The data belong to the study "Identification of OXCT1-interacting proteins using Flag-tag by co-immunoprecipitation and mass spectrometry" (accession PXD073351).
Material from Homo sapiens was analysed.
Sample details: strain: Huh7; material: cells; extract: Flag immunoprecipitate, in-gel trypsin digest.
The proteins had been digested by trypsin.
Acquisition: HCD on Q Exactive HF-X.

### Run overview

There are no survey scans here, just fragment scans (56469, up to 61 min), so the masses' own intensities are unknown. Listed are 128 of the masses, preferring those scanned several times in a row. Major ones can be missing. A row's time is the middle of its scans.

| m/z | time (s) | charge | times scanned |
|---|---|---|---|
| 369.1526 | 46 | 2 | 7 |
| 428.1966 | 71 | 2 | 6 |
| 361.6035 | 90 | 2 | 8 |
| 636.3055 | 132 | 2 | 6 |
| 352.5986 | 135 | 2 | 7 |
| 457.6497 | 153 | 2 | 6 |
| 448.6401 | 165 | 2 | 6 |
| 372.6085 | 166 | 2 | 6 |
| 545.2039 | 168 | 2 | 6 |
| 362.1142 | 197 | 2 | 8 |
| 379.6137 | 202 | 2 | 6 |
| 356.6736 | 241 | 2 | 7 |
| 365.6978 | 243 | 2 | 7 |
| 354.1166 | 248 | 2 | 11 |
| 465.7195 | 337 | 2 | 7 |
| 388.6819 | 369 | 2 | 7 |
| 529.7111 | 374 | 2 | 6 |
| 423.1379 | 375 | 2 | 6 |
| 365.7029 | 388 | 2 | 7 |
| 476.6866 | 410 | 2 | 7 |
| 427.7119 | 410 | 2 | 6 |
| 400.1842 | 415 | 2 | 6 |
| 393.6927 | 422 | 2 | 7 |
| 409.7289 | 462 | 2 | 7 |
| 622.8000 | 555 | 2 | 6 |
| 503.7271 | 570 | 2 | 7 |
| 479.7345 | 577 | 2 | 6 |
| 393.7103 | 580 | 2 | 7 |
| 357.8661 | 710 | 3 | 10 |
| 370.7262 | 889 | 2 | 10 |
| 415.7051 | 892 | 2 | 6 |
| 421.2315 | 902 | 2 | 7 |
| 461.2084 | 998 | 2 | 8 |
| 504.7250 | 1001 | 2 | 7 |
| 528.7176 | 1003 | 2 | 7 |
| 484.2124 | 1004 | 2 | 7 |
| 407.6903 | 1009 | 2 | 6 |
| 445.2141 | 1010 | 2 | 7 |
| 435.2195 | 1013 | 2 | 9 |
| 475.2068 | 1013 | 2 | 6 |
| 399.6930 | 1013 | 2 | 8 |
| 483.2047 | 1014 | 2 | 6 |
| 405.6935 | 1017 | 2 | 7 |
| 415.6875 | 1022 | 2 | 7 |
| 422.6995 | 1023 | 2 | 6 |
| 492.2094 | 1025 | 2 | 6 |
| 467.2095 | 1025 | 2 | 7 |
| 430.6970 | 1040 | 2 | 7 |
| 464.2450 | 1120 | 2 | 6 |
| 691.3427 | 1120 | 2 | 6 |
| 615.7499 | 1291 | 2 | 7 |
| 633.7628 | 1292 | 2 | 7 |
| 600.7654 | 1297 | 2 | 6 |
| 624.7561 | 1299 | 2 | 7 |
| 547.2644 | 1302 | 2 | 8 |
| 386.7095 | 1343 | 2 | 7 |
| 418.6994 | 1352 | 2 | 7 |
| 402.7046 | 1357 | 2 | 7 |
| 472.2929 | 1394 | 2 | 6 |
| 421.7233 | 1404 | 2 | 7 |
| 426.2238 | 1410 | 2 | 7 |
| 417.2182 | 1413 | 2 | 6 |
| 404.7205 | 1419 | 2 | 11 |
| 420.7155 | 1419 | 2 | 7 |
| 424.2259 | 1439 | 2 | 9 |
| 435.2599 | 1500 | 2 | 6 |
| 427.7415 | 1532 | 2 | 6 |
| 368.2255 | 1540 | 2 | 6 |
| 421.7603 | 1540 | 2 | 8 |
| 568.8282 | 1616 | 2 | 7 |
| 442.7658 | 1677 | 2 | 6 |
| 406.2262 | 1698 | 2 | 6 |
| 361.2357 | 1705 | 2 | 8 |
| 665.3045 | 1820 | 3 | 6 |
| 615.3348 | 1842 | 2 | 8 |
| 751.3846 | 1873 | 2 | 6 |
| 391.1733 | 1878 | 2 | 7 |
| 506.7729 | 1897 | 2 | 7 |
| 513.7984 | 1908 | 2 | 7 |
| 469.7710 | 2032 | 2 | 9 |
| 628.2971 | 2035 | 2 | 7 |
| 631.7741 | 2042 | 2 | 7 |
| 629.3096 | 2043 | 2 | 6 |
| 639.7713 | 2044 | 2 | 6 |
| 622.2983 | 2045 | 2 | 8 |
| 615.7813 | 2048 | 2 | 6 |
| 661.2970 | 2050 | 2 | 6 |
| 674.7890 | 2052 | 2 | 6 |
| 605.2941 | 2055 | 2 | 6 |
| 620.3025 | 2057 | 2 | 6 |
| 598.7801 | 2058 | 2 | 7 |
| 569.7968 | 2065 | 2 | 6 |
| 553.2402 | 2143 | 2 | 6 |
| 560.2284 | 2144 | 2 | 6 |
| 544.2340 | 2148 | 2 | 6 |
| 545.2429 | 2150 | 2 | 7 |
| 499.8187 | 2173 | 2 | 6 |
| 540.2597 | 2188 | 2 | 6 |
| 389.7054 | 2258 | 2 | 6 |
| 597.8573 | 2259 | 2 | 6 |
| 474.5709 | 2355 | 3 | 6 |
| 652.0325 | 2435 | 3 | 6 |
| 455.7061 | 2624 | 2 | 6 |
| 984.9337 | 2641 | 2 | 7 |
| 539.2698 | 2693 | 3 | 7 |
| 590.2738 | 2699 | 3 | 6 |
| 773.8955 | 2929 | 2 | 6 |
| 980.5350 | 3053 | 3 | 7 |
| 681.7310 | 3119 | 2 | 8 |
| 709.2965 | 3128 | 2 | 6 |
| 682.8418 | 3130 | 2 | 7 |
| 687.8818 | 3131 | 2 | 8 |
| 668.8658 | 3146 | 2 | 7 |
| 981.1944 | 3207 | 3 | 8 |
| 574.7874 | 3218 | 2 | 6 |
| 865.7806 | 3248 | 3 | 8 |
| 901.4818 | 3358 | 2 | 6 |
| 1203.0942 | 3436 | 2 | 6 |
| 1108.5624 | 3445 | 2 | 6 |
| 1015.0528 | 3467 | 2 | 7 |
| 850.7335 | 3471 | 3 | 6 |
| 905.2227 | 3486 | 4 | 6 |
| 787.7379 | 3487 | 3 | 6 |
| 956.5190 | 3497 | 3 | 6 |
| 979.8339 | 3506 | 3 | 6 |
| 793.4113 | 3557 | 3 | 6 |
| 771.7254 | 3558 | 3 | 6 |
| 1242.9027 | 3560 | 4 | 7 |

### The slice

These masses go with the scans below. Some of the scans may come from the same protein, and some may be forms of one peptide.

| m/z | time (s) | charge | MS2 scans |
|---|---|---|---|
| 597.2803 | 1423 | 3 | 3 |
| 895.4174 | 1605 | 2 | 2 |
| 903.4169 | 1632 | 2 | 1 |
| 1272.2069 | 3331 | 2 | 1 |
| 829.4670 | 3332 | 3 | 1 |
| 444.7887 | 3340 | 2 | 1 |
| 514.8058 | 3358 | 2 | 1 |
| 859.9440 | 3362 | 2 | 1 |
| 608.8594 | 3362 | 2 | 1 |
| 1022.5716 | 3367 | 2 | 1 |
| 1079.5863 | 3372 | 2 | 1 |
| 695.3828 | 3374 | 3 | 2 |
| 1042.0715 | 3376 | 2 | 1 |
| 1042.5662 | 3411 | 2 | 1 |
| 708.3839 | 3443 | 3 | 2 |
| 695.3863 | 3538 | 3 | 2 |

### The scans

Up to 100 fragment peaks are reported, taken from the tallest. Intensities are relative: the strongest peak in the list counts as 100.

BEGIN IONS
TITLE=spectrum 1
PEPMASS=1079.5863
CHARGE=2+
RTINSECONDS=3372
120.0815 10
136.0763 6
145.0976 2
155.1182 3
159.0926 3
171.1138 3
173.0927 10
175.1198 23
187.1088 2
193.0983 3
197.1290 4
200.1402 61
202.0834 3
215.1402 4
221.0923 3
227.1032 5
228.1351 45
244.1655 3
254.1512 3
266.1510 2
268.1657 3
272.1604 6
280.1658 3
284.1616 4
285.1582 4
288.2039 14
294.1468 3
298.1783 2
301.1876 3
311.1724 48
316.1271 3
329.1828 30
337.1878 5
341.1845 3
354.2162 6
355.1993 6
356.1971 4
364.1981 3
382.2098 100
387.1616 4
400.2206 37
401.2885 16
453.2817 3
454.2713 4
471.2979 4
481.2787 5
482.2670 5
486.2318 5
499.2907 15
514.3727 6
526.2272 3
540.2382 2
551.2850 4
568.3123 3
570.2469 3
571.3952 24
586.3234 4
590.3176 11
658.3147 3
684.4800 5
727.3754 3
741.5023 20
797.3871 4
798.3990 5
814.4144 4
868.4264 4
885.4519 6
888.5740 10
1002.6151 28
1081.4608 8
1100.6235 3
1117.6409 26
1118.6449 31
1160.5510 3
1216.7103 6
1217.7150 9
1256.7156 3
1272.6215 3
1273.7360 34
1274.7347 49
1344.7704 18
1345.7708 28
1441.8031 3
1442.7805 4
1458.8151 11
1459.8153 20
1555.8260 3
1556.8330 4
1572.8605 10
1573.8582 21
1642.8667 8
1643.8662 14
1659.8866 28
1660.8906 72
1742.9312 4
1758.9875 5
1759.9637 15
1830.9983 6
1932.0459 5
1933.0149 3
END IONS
Proposed peptide: [Carbamidomethyl]-GLTAVSNNAGVDNFGLGLLLR (70%); something else (30%)
Source protein: Succinyl-CoA:3-ketoacid coenzyme A transferase 1, mitochondrial (OXCT1, P55809), if the peptide is right
Peak identities:
y1	175.1198
y2	288.2039
y3	401.2885
y4	514.3727
y5	571.3952
y6	684.4800
y7	741.5023
y8	888.5740
y9	1002.6151
y10	1117.6409
y11	1216.7103
y12	1273.7360
y13	1344.7704
y14	1458.8151
y15	1572.8605
y16	1659.8866
b2	228.1351
b3	329.1828
b4	400.2206
b5	499.2907
b6	586.3234
b8	814.4144
b9	885.4519
y10-NH3	1100.6235
y12-NH3	1256.7156
y15-NH3	1555.8260
y16-NH3	1642.8667
b3-H2O	311.1724
b4-H2O	382.2098
b5-H2O	481.2787
b6-H2O	568.3123
b8-NH3	797.3871
b9-NH3	868.4264
a2	200.1402
a3	301.1876
a5	471.2979
internal TA-CO	145.0976
internal AV	171.1138
internal TA	173.0927
internal VS	187.1088
internal LT-H2O	197.1290
internal SN	202.0834
internal LT	215.1402
internal TAV-H2O	254.1512
internal TAV	272.1604
internal SNN	316.1271
internal SNNA	387.1616
F immonium	120.0815
y10 isotope	1118.6449
y11 isotope	1217.7150
y12 isotope	1274.7347
y13 isotope	1345.7708
y15-NH3 isotope	1556.8330
y16-NH3 isotope	1643.8662

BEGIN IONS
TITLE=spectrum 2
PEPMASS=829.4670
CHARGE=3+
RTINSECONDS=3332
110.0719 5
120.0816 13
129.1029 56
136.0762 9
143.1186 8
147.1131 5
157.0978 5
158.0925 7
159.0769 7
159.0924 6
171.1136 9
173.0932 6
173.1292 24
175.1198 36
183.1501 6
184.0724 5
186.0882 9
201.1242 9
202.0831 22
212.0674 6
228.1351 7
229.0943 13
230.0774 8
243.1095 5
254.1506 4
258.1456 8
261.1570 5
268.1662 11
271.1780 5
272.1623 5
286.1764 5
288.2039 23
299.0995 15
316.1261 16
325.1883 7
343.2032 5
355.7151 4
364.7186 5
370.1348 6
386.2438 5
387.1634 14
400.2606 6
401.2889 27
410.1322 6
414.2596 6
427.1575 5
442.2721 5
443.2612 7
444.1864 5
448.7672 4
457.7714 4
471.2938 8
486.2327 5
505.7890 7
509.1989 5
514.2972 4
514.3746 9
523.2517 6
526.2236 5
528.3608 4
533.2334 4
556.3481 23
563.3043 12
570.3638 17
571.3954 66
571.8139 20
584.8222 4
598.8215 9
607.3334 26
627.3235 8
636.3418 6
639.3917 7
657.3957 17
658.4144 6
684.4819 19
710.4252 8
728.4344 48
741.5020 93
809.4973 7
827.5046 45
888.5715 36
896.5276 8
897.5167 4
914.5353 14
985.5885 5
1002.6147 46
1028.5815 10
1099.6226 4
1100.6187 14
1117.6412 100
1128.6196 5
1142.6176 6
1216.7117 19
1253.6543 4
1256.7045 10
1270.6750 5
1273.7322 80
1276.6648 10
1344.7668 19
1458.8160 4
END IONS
Proposed peptide: TGVKGLTAVSNNAGVDNFGLGLLLR (99%)
Source protein: Succinyl-CoA:3-ketoacid coenzyme A transferase 1, mitochondrial (OXCT1, P55809)
Peak identities:
y1	175.1198
y2	288.2039
y3	401.2889
y4	514.3746
y5	571.3954
y6	684.4819
y7	741.5020
y8	888.5715
y9	1002.6147
y10	1117.6412
y11	1216.7117
y12	1273.7322
y13	1344.7668
y14	1458.8160
b2	159.0769
b3	258.1456
b4	386.2438
b5	443.2612
b6	556.3481
b7	657.3957
b8	728.4344
b8 2+	364.7186
b9	827.5046
b9 2+	414.2596
b10	914.5353
b10 2+	457.7714
b11	1028.5815
b12	1142.6176
b12 2+	571.8139
b13 2+	607.3334
b14	1270.6750
y1-NH3	158.0925
y2-NH3	271.1780
y9-NH3	985.5885
y10-H2O	1099.6226
y10-NH3	1100.6187
y12-NH3	1256.7045
b7-H2O	639.3917
b8-H2O	710.4252
b8-H2O 2+	355.7151
b9-H2O	809.4973
b10-H2O	896.5276
b10-NH3	897.5167
b10-H2O 2+	448.7672
b11-H2O 2+	505.7890
b12-NH3 2+	563.3043
b13-NH3 2+	598.8215
b14-NH3	1253.6543
internal GV-CO	129.1029
internal GL-CO	143.1186
internal GV	157.0978
internal GL	171.1136
internal TA	173.0932
internal SN-H2O	184.0724
internal NA	186.0882
internal SN	202.0831
internal AGV	228.1351
internal NN	229.0943
internal DN	230.0774
internal NAG	243.1095
internal GLT-H2O	254.1506
internal LTA-H2O	268.1662
internal GLT	272.1623
internal LTA	286.1764
internal SNN	316.1261
internal SNNA	387.1634
internal KGLT	400.2606
F immonium	120.0816

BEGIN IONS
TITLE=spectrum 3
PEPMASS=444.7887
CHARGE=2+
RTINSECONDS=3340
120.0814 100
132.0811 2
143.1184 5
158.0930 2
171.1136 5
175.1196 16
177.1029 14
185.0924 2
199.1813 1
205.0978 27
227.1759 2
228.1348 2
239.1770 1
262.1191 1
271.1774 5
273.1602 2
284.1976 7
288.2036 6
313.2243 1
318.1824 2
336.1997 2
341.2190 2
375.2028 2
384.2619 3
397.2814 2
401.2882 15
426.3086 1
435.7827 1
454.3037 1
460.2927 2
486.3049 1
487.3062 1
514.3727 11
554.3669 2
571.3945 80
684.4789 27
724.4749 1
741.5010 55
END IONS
Relative to scan 2, the neutral mass is about 1597.82 Da lighter. The peaks in common include scan 2's y1, y2, y3, y4, y5, y6 and y7.
Proposed peptide: FGLGLLLR (99%)
Source protein: Succinyl-CoA:3-ketoacid coenzyme A transferase 1, mitochondrial (OXCT1, P55809)
Peak identities:
y1	175.1196
y2	288.2036
y3	401.2882
y4	514.3727
y5	571.3945
y6	684.4789
y7	741.5010
b2	205.0978
b3	318.1824
b4	375.2028
y1-NH3	158.0930
y2-NH3	271.1774
y3-NH3	384.2619
y5-NH3	554.3669
y7-NH3	724.4749
a2	177.1029
precursor-H2O 2+	435.7827
internal GL-CO	143.1184
internal GL	171.1136
internal LL-CO	199.1813
internal LL	227.1759
internal GLG	228.1348
internal LGL	284.1976
internal GLGL	341.2190
internal LGLL	397.2814
F immonium	120.0814

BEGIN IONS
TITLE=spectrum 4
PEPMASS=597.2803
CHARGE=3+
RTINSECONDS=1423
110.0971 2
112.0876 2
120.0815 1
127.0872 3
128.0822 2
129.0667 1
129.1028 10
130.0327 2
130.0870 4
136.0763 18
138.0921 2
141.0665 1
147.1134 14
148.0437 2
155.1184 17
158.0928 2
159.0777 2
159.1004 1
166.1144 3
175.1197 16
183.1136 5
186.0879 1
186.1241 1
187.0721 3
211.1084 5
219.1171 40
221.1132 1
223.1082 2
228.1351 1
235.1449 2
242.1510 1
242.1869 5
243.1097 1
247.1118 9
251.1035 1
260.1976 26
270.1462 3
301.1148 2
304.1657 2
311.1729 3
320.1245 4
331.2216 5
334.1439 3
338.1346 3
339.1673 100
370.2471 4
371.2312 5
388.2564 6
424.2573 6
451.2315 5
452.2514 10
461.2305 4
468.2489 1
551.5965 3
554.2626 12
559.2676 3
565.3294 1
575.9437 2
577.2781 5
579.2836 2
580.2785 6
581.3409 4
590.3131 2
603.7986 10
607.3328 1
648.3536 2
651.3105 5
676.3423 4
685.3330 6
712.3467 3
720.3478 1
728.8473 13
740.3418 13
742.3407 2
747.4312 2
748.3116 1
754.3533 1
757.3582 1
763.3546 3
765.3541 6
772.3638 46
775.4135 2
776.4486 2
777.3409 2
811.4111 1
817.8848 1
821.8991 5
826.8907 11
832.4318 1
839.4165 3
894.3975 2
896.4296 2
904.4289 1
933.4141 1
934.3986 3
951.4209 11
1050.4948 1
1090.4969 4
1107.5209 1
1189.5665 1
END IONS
Proposed peptide: no peptide assigned

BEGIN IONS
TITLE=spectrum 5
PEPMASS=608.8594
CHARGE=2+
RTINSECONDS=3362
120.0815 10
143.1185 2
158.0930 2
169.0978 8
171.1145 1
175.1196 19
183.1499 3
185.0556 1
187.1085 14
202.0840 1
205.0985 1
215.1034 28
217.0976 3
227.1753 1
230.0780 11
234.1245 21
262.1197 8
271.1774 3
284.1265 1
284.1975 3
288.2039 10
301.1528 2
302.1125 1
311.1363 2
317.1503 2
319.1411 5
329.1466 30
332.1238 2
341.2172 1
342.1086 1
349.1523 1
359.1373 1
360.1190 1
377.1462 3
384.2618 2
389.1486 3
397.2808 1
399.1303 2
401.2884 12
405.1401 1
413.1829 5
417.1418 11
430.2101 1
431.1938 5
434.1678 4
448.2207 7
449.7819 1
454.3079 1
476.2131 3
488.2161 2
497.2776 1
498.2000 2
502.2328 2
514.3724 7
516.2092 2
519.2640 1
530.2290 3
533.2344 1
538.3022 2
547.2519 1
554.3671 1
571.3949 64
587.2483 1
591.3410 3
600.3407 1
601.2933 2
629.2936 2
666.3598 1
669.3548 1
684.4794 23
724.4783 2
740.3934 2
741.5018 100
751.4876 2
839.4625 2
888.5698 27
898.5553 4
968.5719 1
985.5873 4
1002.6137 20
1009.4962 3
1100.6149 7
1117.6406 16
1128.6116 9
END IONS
Against scan 3, the neutral mass is about 328.14 Da heavier. Shared peaks include that scan's y1, y2, y3, y4, y5, y6 and y7. Shifted by that mass: that scan's b2 to 533.2344 (b5 here).
Proposed peptide: VDNFGLGLLLR (99%)
Source protein: Succinyl-CoA:3-ketoacid coenzyme A transferase 1, mitochondrial (OXCT1, P55809)
Peak identities:
y1	175.1196
y2	288.2039
y3	401.2884
y4	514.3724
y5	571.3949
y6	684.4794
y7	741.5018
y8	888.5698
y9	1002.6137
y10	1117.6406
b2	215.1034
b3	329.1466
b4	476.2131
b5	533.2344
y1-NH3	158.0930
y2-NH3	271.1774
y3-NH3	384.2618
y5-NH3	554.3671
y7-NH3	724.4783
y9-NH3	985.5873
y10-NH3	1100.6149
b3-H2O	311.1363
b5-NH3	516.2092
b6-NH3	629.2936
a2	187.1085
a3	301.1528
a4	448.2207
precursor-NH3 2+	600.3407
internal GL-CO	143.1185
internal GL	171.1145
internal DN-CO	202.0840
internal FG	205.0985
internal LL	227.1753
internal DN	230.0780
internal NF-CO	234.1245
internal NF	262.1197
internal LGL	284.1975
internal NFG	319.1411
internal GLGL	341.2172
internal DNF	377.1462
internal LGLL	397.2808
internal DNFG	434.1678
F immonium	120.0815

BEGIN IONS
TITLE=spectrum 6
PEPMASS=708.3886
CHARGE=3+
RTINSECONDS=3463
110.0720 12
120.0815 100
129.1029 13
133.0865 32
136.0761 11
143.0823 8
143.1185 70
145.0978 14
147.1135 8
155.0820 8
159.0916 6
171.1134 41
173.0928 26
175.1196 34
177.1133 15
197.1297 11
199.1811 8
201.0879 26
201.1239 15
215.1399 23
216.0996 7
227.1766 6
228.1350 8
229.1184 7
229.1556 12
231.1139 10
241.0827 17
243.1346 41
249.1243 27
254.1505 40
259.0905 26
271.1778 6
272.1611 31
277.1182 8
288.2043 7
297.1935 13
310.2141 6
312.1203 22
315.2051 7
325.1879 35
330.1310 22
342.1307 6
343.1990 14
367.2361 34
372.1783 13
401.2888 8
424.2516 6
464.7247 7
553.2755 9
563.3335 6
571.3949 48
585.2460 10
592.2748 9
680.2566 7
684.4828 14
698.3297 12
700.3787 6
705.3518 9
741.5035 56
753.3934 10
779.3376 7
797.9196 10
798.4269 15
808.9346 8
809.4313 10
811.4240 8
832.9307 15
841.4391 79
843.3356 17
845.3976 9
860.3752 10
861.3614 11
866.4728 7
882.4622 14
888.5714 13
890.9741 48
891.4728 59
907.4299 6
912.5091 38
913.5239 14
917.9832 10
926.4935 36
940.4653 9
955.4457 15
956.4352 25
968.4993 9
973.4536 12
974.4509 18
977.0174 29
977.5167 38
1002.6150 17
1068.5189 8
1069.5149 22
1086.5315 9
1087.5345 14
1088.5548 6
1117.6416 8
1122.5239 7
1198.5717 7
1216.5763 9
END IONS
Proposed peptide: unassigned

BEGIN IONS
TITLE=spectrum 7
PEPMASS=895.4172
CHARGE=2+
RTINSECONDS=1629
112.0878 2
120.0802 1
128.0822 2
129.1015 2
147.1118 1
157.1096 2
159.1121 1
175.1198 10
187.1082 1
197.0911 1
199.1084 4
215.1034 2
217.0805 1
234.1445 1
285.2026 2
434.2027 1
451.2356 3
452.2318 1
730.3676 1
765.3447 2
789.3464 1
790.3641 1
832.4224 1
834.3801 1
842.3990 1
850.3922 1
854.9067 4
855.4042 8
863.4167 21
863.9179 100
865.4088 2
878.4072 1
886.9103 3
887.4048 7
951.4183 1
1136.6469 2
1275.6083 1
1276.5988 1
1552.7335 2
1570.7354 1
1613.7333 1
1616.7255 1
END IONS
Proposed peptide: RM[Oxidation]VSSYVGENAEFER (90%)
Source protein: Succinyl-CoA:3-ketoacid coenzyme A transferase 1, mitochondrial (OXCT1, P55809)
Peak identities:
y1	175.1198
y3	451.2356
y6	765.3447
y8	951.4183
y1-H2O	157.1096
y3-NH3	434.2027
b8-H2O	878.4072
precursor-CH4SO 2+	863.4167
precursor-NH3 2+	886.9103
R-NH3 immonium	112.0878
F immonium	120.0802

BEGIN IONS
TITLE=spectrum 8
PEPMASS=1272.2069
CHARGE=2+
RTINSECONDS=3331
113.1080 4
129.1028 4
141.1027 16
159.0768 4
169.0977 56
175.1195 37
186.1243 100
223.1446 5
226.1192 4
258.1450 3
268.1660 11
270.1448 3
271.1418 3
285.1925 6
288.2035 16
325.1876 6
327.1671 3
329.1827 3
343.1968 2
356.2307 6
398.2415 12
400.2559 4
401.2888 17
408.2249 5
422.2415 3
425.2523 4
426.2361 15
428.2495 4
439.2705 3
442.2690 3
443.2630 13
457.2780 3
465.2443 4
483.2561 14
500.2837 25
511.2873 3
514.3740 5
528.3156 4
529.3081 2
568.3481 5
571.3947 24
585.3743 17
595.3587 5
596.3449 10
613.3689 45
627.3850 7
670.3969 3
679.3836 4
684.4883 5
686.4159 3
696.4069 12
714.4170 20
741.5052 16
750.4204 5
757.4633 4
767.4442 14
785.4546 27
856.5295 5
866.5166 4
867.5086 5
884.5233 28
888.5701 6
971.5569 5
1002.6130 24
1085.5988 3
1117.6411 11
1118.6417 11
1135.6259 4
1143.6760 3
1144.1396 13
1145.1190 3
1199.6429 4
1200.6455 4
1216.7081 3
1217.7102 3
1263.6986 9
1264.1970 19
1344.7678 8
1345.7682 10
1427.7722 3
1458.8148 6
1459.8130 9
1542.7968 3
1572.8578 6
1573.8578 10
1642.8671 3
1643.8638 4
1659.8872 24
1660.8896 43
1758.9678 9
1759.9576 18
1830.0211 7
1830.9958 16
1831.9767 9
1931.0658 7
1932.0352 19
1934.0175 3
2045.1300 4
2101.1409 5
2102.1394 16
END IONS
Proposed peptide: TGVK[Carbamidomethyl]GLTAVSNNAGVDNFGLGLLLR (45%); [Carbamidomethyl]-TGVKGLTAVSNNAGVDNFGLGLLLR (45%)
The fragments leave the site open.
Source protein: Succinyl-CoA:3-ketoacid coenzyme A transferase 1, mitochondrial (OXCT1, P55809)
Peak identities (best match):
y1	175.1195
y2	288.2035
y3	401.2888
y4	514.3740
y5	571.3947
y7	741.5052
y8	888.5701
y9	1002.6130
y10	1117.6411
y11	1216.7081
y13	1344.7678
y14	1458.8148
y15	1572.8578
y16	1659.8872
y17	1758.9678
y21	2101.1409
b2	159.0768
b3	258.1450
b4	443.2630
b5	500.2837
b6	613.3689
b7	714.4170
b8	785.4546
b9	884.5233
b10	971.5569
b11	1085.5988
b12	1199.6429
y16-NH3	1642.8671
b4-H2O	425.2523
b4-NH3	426.2361
b5-NH3	483.2561
b6-H2O	595.3587
b6-NH3	596.3449
b7-H2O	696.4069
b8-H2O	767.4442
b9-H2O	866.5166
a6	585.3743
a8	757.4633
a9	856.5295
precursor-NH3 2+	1263.6986
internal VK[Carbamidomethyl]	285.1925
internal GLTA	343.1968
internal K[Carbamidomethyl]GL	356.2307
internal K[Carbamidomethyl]GLT	457.2780
y10 isotope	1118.6417
b12 isotope	1200.6455
y11 isotope	1217.7102
precursor-NH3 2+ isotope	1264.1970
y13 isotope	1345.7682
y14 isotope	1459.8130
y15 isotope	1573.8578
y16-NH3 isotope	1643.8638
y16 isotope	1660.8896
y17 isotope	1759.9576

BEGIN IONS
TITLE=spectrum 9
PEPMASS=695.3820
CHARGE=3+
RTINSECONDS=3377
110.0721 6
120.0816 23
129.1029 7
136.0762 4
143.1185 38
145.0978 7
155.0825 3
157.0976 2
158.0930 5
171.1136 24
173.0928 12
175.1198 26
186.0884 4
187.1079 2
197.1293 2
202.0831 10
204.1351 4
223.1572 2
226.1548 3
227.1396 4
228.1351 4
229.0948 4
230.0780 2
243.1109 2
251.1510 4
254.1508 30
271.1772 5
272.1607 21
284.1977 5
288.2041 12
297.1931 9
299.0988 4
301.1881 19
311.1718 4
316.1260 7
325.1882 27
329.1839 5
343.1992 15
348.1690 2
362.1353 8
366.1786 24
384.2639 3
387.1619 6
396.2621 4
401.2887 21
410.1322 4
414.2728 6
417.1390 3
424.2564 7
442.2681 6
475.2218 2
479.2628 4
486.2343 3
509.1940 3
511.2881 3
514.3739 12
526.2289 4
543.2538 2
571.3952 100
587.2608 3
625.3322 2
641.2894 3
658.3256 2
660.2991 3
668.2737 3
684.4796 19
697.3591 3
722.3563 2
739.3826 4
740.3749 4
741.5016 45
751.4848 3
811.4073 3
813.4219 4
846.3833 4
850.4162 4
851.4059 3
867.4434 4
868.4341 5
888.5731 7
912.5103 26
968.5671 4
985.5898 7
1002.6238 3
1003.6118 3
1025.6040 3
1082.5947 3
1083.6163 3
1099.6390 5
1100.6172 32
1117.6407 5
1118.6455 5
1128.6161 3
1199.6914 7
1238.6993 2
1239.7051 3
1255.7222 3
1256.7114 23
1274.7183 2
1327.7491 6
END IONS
Proposed peptide: unknown

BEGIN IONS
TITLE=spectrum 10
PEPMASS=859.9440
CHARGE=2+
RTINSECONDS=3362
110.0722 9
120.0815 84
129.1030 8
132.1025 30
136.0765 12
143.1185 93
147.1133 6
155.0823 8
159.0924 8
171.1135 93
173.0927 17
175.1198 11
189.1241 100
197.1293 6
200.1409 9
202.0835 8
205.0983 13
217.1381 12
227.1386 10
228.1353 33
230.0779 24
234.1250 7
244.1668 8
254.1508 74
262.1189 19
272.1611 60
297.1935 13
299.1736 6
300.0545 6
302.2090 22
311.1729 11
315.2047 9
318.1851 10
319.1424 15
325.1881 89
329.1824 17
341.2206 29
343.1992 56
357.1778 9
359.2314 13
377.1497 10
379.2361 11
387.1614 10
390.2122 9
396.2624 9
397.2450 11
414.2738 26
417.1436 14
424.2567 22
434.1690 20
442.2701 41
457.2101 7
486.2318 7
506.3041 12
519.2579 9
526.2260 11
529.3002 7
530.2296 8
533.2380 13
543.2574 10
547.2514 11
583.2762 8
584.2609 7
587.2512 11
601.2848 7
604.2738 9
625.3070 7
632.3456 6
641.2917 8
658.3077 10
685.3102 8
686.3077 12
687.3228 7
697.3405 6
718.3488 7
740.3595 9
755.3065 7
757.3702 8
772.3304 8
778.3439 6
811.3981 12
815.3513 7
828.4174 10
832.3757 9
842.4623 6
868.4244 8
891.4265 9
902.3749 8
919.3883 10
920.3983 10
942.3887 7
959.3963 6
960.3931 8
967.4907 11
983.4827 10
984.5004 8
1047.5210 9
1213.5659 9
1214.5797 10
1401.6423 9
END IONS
Proposed peptide: GLTAVSNNAGVDNFGLGL (99%)
Source protein: Succinyl-CoA:3-ketoacid coenzyme A transferase 1, mitochondrial (OXCT1, P55809)
Peak identities:
y1	132.1025
y2	189.1241
y3	302.2090
y4	359.2314
y5	506.3041
b2	171.1135
b3	272.1611
b4	343.1992
b5	442.2701
b6	529.3002
b9	828.4174
b11	984.5004
y4-H2O	341.2206
y7-NH3	718.3488
b3-H2O	254.1508
b4-H2O	325.1881
b5-H2O	424.2567
b8-NH3	740.3595
b9-NH3	811.3981
b10-NH3	868.4244
b11-NH3	967.4907
a2	143.1185
a3	244.1668
a4	315.2047
a5	414.2738
internal TA-H2O	155.0823
internal TA	173.0927
internal SN	202.0835
internal FG	205.0983
internal AGV	228.1353
internal DN	230.0779
internal NF-CO	234.1250
internal NF	262.1189
internal FGL	318.1851
internal NFG	319.1424
internal DNF	377.1497
internal SNNA	387.1614
internal DNFG	434.1690
F immonium	120.0815

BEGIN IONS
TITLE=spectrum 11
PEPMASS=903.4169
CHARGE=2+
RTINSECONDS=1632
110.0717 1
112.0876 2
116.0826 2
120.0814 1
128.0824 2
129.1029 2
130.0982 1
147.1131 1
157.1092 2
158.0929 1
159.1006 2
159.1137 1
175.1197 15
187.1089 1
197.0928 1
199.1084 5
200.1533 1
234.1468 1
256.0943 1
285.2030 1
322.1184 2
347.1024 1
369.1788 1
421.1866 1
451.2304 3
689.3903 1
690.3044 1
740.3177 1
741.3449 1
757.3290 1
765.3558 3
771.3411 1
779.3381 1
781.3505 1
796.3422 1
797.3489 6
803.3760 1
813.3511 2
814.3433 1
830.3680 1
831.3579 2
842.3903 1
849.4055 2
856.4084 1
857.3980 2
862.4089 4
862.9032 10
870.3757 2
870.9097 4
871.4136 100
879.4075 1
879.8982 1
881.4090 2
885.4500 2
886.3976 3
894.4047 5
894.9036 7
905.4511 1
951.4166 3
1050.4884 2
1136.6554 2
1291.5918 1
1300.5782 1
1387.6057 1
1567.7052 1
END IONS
Against scan 7, the neutral mass is about 16.00 Da heavier. Shared peaks include scan 7's y1, y3, y6 and y8.
Proposed peptide: RM[Dioxidation]VSSYVGENAEFER (90%)
Source protein: Succinyl-CoA:3-ketoacid coenzyme A transferase 1, mitochondrial (OXCT1, P55809)
Peak identities:
y1	175.1197
y3	451.2304
y6	765.3558
y7	894.4047
y8	951.4166
y9	1050.4884
y11	1300.5782
y12	1387.6057
y1-H2O	157.1092
y1-NH3	158.0929
precursor-NH3 2+	894.9036
R-NH3 immonium	112.0876
F immonium	120.0814

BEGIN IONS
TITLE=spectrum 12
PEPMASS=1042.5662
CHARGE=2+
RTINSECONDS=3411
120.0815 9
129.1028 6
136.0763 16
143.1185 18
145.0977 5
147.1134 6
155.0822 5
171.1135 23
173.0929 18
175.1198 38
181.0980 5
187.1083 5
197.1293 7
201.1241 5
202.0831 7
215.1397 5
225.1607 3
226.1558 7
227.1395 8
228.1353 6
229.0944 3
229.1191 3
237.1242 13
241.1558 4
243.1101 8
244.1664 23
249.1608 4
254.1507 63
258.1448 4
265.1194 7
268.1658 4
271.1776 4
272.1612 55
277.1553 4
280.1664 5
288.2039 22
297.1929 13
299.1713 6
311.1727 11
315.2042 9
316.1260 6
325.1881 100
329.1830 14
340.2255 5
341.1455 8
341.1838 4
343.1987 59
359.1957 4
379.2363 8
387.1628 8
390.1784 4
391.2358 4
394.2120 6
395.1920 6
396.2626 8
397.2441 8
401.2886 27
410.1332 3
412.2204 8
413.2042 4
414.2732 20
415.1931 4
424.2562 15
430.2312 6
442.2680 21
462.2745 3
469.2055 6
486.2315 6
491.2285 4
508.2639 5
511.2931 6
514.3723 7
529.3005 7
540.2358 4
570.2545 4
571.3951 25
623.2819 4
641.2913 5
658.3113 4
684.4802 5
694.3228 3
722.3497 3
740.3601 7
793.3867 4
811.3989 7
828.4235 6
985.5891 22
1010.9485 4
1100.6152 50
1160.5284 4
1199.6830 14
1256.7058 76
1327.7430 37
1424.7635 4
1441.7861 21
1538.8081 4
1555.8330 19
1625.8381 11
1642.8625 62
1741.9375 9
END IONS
Relative to scan 10, this peptide measures about 365.24 Da heavier. The peaks in common include scan 10's b2, b3, b4, b5, b6 and b9.
Proposed peptide: GLTAVSNNAGVDN[Ammonia-loss]FGLGLLLR (70%); something else (30%)
Source protein: Succinyl-CoA:3-ketoacid coenzyme A transferase 1, mitochondrial (OXCT1, P55809), if the peptide is right
Peak identities:
y1	175.1198
y2	288.2039
y3	401.2886
y4	514.3723
y5	571.3951
y6	684.4802
y9	985.5891
y10	1100.6152
y11	1199.6830
y12	1256.7058
y13	1327.7430
y14	1441.7861
y15	1555.8330
y16	1642.8625
y17	1741.9375
b2	171.1135
b3	272.1612
b4	343.1987
b5	442.2680
b6	529.3005
b9	828.4235
y2-NH3	271.1776
y14-NH3	1424.7635
y15-NH3	1538.8081
y16-NH3	1625.8381
b3-H2O	254.1507
b4-H2O	325.1881
b5-H2O	424.2562
b6-H2O	511.2931
b8-NH3	740.3601
b9-NH3	811.3989
a2	143.1185
a3	244.1664
a4	315.2042
a5	414.2732
internal TA-CO	145.0977
internal TA-H2O	155.0822
internal TA	173.0929
internal VS	187.1083
internal LT-H2O	197.1293
internal SN	202.0831
internal LT	215.1397
internal AGV	228.1353
internal NN	229.0944
internal NAG	243.1101
internal AVS	258.1448
internal SNN	316.1260
internal TAVS	359.1957
internal SNNA	387.1628
internal VSNN	415.1931
F immonium	120.0815

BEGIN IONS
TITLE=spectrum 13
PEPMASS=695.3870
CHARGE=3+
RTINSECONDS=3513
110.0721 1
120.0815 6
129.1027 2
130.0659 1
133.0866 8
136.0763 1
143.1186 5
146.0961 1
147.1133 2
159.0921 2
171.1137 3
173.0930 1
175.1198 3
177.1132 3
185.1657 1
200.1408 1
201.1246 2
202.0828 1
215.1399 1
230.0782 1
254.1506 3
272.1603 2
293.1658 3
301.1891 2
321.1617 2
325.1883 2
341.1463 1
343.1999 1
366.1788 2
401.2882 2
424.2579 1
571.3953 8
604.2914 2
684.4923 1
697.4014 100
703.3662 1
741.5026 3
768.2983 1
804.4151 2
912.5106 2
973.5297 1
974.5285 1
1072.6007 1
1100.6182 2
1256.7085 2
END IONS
Proposed peptide: GLTAVSNNAGVDN[Ammonia-loss]FGLGLLLR (30%); something else (70%)
Source protein: Succinyl-CoA:3-ketoacid coenzyme A transferase 1, mitochondrial (OXCT1, P55809), if the peptide is right
Peak identities:
y1	175.1198
y3	401.2882
y5	571.3953
y7	741.5026
y10	1100.6182
y12	1256.7085
b2	171.1137
b3	272.1603
b4	343.1999
b3-H2O	254.1506
b4-H2O	325.1883
b5-H2O	424.2579
a2	143.1186
F immonium	120.0815

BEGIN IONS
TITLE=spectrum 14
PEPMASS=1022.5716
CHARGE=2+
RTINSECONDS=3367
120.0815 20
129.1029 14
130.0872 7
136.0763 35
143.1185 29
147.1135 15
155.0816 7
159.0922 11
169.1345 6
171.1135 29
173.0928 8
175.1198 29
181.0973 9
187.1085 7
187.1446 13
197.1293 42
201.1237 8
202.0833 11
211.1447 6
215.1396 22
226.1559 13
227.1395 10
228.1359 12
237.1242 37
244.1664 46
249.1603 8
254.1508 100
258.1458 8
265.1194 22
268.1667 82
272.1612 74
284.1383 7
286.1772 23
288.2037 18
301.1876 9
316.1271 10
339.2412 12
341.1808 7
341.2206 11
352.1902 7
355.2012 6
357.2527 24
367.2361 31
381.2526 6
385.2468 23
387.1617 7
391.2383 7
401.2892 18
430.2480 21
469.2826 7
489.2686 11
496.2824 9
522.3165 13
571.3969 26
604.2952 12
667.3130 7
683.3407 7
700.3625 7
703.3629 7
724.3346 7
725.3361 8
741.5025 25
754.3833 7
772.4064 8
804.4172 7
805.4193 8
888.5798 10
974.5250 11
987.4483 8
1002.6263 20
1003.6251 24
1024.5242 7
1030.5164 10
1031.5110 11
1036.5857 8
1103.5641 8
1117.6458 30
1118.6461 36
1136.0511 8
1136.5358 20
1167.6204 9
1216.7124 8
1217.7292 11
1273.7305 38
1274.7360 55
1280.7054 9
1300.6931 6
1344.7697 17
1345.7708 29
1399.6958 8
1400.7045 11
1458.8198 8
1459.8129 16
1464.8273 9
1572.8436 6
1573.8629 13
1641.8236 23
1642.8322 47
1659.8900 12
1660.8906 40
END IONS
Relative to scan 2, the neutral mass is about 442.25 Da lighter. Shared peaks include scan 2's y7, y8, y9, y10, y11, y12, y13 and y14. Moved by the same mass: scan 2's b7 to 215.1396 (b2 here), b8 to 286.1772 (b3 here), b9 to 385.2468 (b4 here), b12 to 700.3625 (b7 here).
Proposed peptide: LTAVSNNAGVDNFGLGLLLR (99%)
Source protein: Succinyl-CoA:3-ketoacid coenzyme A transferase 1, mitochondrial (OXCT1, P55809)
Peak identities:
y1	175.1198
y2	288.2037
y3	401.2892
y5	571.3969
y7	741.5025
y8	888.5798
y9	1002.6263
y10	1117.6458
y11	1216.7124
y12	1273.7305
y13	1344.7697
y14	1458.8198
y15	1572.8436
y16	1659.8900
b2	215.1396
b3	286.1772
b4	385.2468
b7	700.3625
b2-H2O	197.1293
b3-H2O	268.1667
b4-H2O	367.2361
b7-NH3	683.3407
b8-NH3	754.3833
b11-H2O	1024.5242
a2	187.1446
a4	357.2527
internal AGV	228.1359
internal TAV-H2O	254.1508
internal AVS	258.1458
internal TAV	272.1612
internal SNN	316.1271
internal GLGL	341.2206
internal SNNA	387.1617
F immonium	120.0815
y9 isotope	1003.6251
y10 isotope	1118.6461
y12 isotope	1274.7360

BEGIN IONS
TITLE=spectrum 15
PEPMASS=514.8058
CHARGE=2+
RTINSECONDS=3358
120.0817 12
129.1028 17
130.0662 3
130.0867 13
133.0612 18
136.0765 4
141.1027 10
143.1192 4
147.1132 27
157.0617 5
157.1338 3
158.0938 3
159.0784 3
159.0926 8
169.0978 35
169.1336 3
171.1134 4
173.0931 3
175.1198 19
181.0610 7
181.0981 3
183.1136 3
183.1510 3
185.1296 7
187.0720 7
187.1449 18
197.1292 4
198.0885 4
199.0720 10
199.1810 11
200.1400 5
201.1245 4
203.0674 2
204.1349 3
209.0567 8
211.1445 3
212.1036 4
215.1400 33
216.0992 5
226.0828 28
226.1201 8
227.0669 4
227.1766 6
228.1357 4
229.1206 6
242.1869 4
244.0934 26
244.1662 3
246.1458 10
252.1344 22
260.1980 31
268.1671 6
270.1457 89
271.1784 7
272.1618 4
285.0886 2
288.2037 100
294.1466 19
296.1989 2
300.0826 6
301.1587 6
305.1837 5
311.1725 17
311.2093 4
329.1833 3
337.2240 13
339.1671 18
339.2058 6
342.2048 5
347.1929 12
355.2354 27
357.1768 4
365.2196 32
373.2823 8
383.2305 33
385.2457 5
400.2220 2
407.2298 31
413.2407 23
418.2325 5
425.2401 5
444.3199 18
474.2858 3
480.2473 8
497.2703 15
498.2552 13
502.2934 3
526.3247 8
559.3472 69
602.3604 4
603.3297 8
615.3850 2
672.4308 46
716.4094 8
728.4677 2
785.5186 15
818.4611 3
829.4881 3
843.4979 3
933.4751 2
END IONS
Proposed peptide: ENLIDALLK (99%)
Source protein: Succinyl-CoA:3-ketoacid coenzyme A transferase 1, mitochondrial (OXCT1, P55809)
Peak identities:
y1	147.1132
y2	260.1980
y3	373.2823
y4	444.3199
y5	559.3472
y6	672.4308
y7	785.5186
b2	244.0934
b3	357.1768
y1-H2O	129.1028
y1-NH3	130.0867
y2-H2O	242.1869
b2-H2O	226.0828
b2-NH3	227.0669
b3-H2O	339.1671
a2	216.0992
a3	329.1833
internal LID	342.2048
internal LIDA	413.2407

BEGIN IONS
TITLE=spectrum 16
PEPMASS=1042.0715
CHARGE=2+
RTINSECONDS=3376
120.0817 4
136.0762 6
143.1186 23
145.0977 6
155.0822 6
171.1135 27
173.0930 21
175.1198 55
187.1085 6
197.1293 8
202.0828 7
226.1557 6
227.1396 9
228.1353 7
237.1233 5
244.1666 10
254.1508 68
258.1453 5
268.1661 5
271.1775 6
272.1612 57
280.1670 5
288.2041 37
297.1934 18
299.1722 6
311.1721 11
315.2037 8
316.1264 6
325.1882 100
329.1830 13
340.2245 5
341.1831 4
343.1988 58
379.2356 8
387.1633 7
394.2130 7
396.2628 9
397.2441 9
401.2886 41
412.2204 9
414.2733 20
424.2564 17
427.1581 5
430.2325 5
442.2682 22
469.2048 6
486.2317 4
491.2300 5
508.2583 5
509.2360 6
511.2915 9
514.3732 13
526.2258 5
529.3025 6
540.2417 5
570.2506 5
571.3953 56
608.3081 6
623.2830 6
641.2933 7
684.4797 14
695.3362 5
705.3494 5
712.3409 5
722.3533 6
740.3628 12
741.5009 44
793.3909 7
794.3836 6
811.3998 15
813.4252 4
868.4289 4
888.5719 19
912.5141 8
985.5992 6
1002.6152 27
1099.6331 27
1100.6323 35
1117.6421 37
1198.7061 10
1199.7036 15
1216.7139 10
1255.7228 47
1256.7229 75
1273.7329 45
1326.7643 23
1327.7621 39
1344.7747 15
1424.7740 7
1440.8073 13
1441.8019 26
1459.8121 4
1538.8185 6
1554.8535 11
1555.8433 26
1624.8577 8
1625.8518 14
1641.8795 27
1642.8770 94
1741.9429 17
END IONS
Proposed peptide: no confident match

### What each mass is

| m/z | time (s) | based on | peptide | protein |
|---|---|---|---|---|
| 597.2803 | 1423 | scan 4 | unassigned | - |
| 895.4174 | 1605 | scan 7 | RM[Oxidation]VSSYVGENAEFER | OXCT1 |
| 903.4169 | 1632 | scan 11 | RM[Dioxidation]VSSYVGENAEFER | OXCT1 |
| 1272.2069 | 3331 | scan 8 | TGVK[Carbamidomethyl]GLTAVSNNAGVDNFGLGLLLR (site uncertain) | OXCT1 |
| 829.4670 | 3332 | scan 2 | TGVKGLTAVSNNAGVDNFGLGLLLR | OXCT1 |
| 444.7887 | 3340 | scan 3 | FGLGLLLR | OXCT1 |
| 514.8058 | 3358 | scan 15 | ENLIDALLK | OXCT1 |
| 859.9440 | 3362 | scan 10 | GLTAVSNNAGVDNFGLGL | OXCT1 |
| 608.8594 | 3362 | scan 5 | VDNFGLGLLLR | OXCT1 |
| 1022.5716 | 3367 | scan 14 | LTAVSNNAGVDNFGLGLLLR | OXCT1 |
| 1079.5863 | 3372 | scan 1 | [Carbamidomethyl]-GLTAVSNNAGVDNFGLGLLLR (uncertain) | OXCT1, if the peptide is right |
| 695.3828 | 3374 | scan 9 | unassigned | - |
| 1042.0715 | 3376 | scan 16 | unassigned | - |
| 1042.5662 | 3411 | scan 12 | GLTAVSNNAGVDN[Ammonia-loss]FGLGLLLR (uncertain) | OXCT1, if the peptide is right |
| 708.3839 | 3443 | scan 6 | unassigned | - |
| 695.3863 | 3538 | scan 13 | GLTAVSNNAGVDN[Ammonia-loss]FGLGLLLR (only a guess) | OXCT1, if the peptide is right |

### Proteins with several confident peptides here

- Scans 2, 3, 5, 7, 8, 10, 11, 14 and 15: 7 peptides of Succinyl-CoA:3-ketoacid coenzyme A transferase 1, mitochondrial (OXCT1, P55809). These scans cover residues 71-104 and 110-124 of its 520 residues. Scans 1, 12 and 13 may belong here too.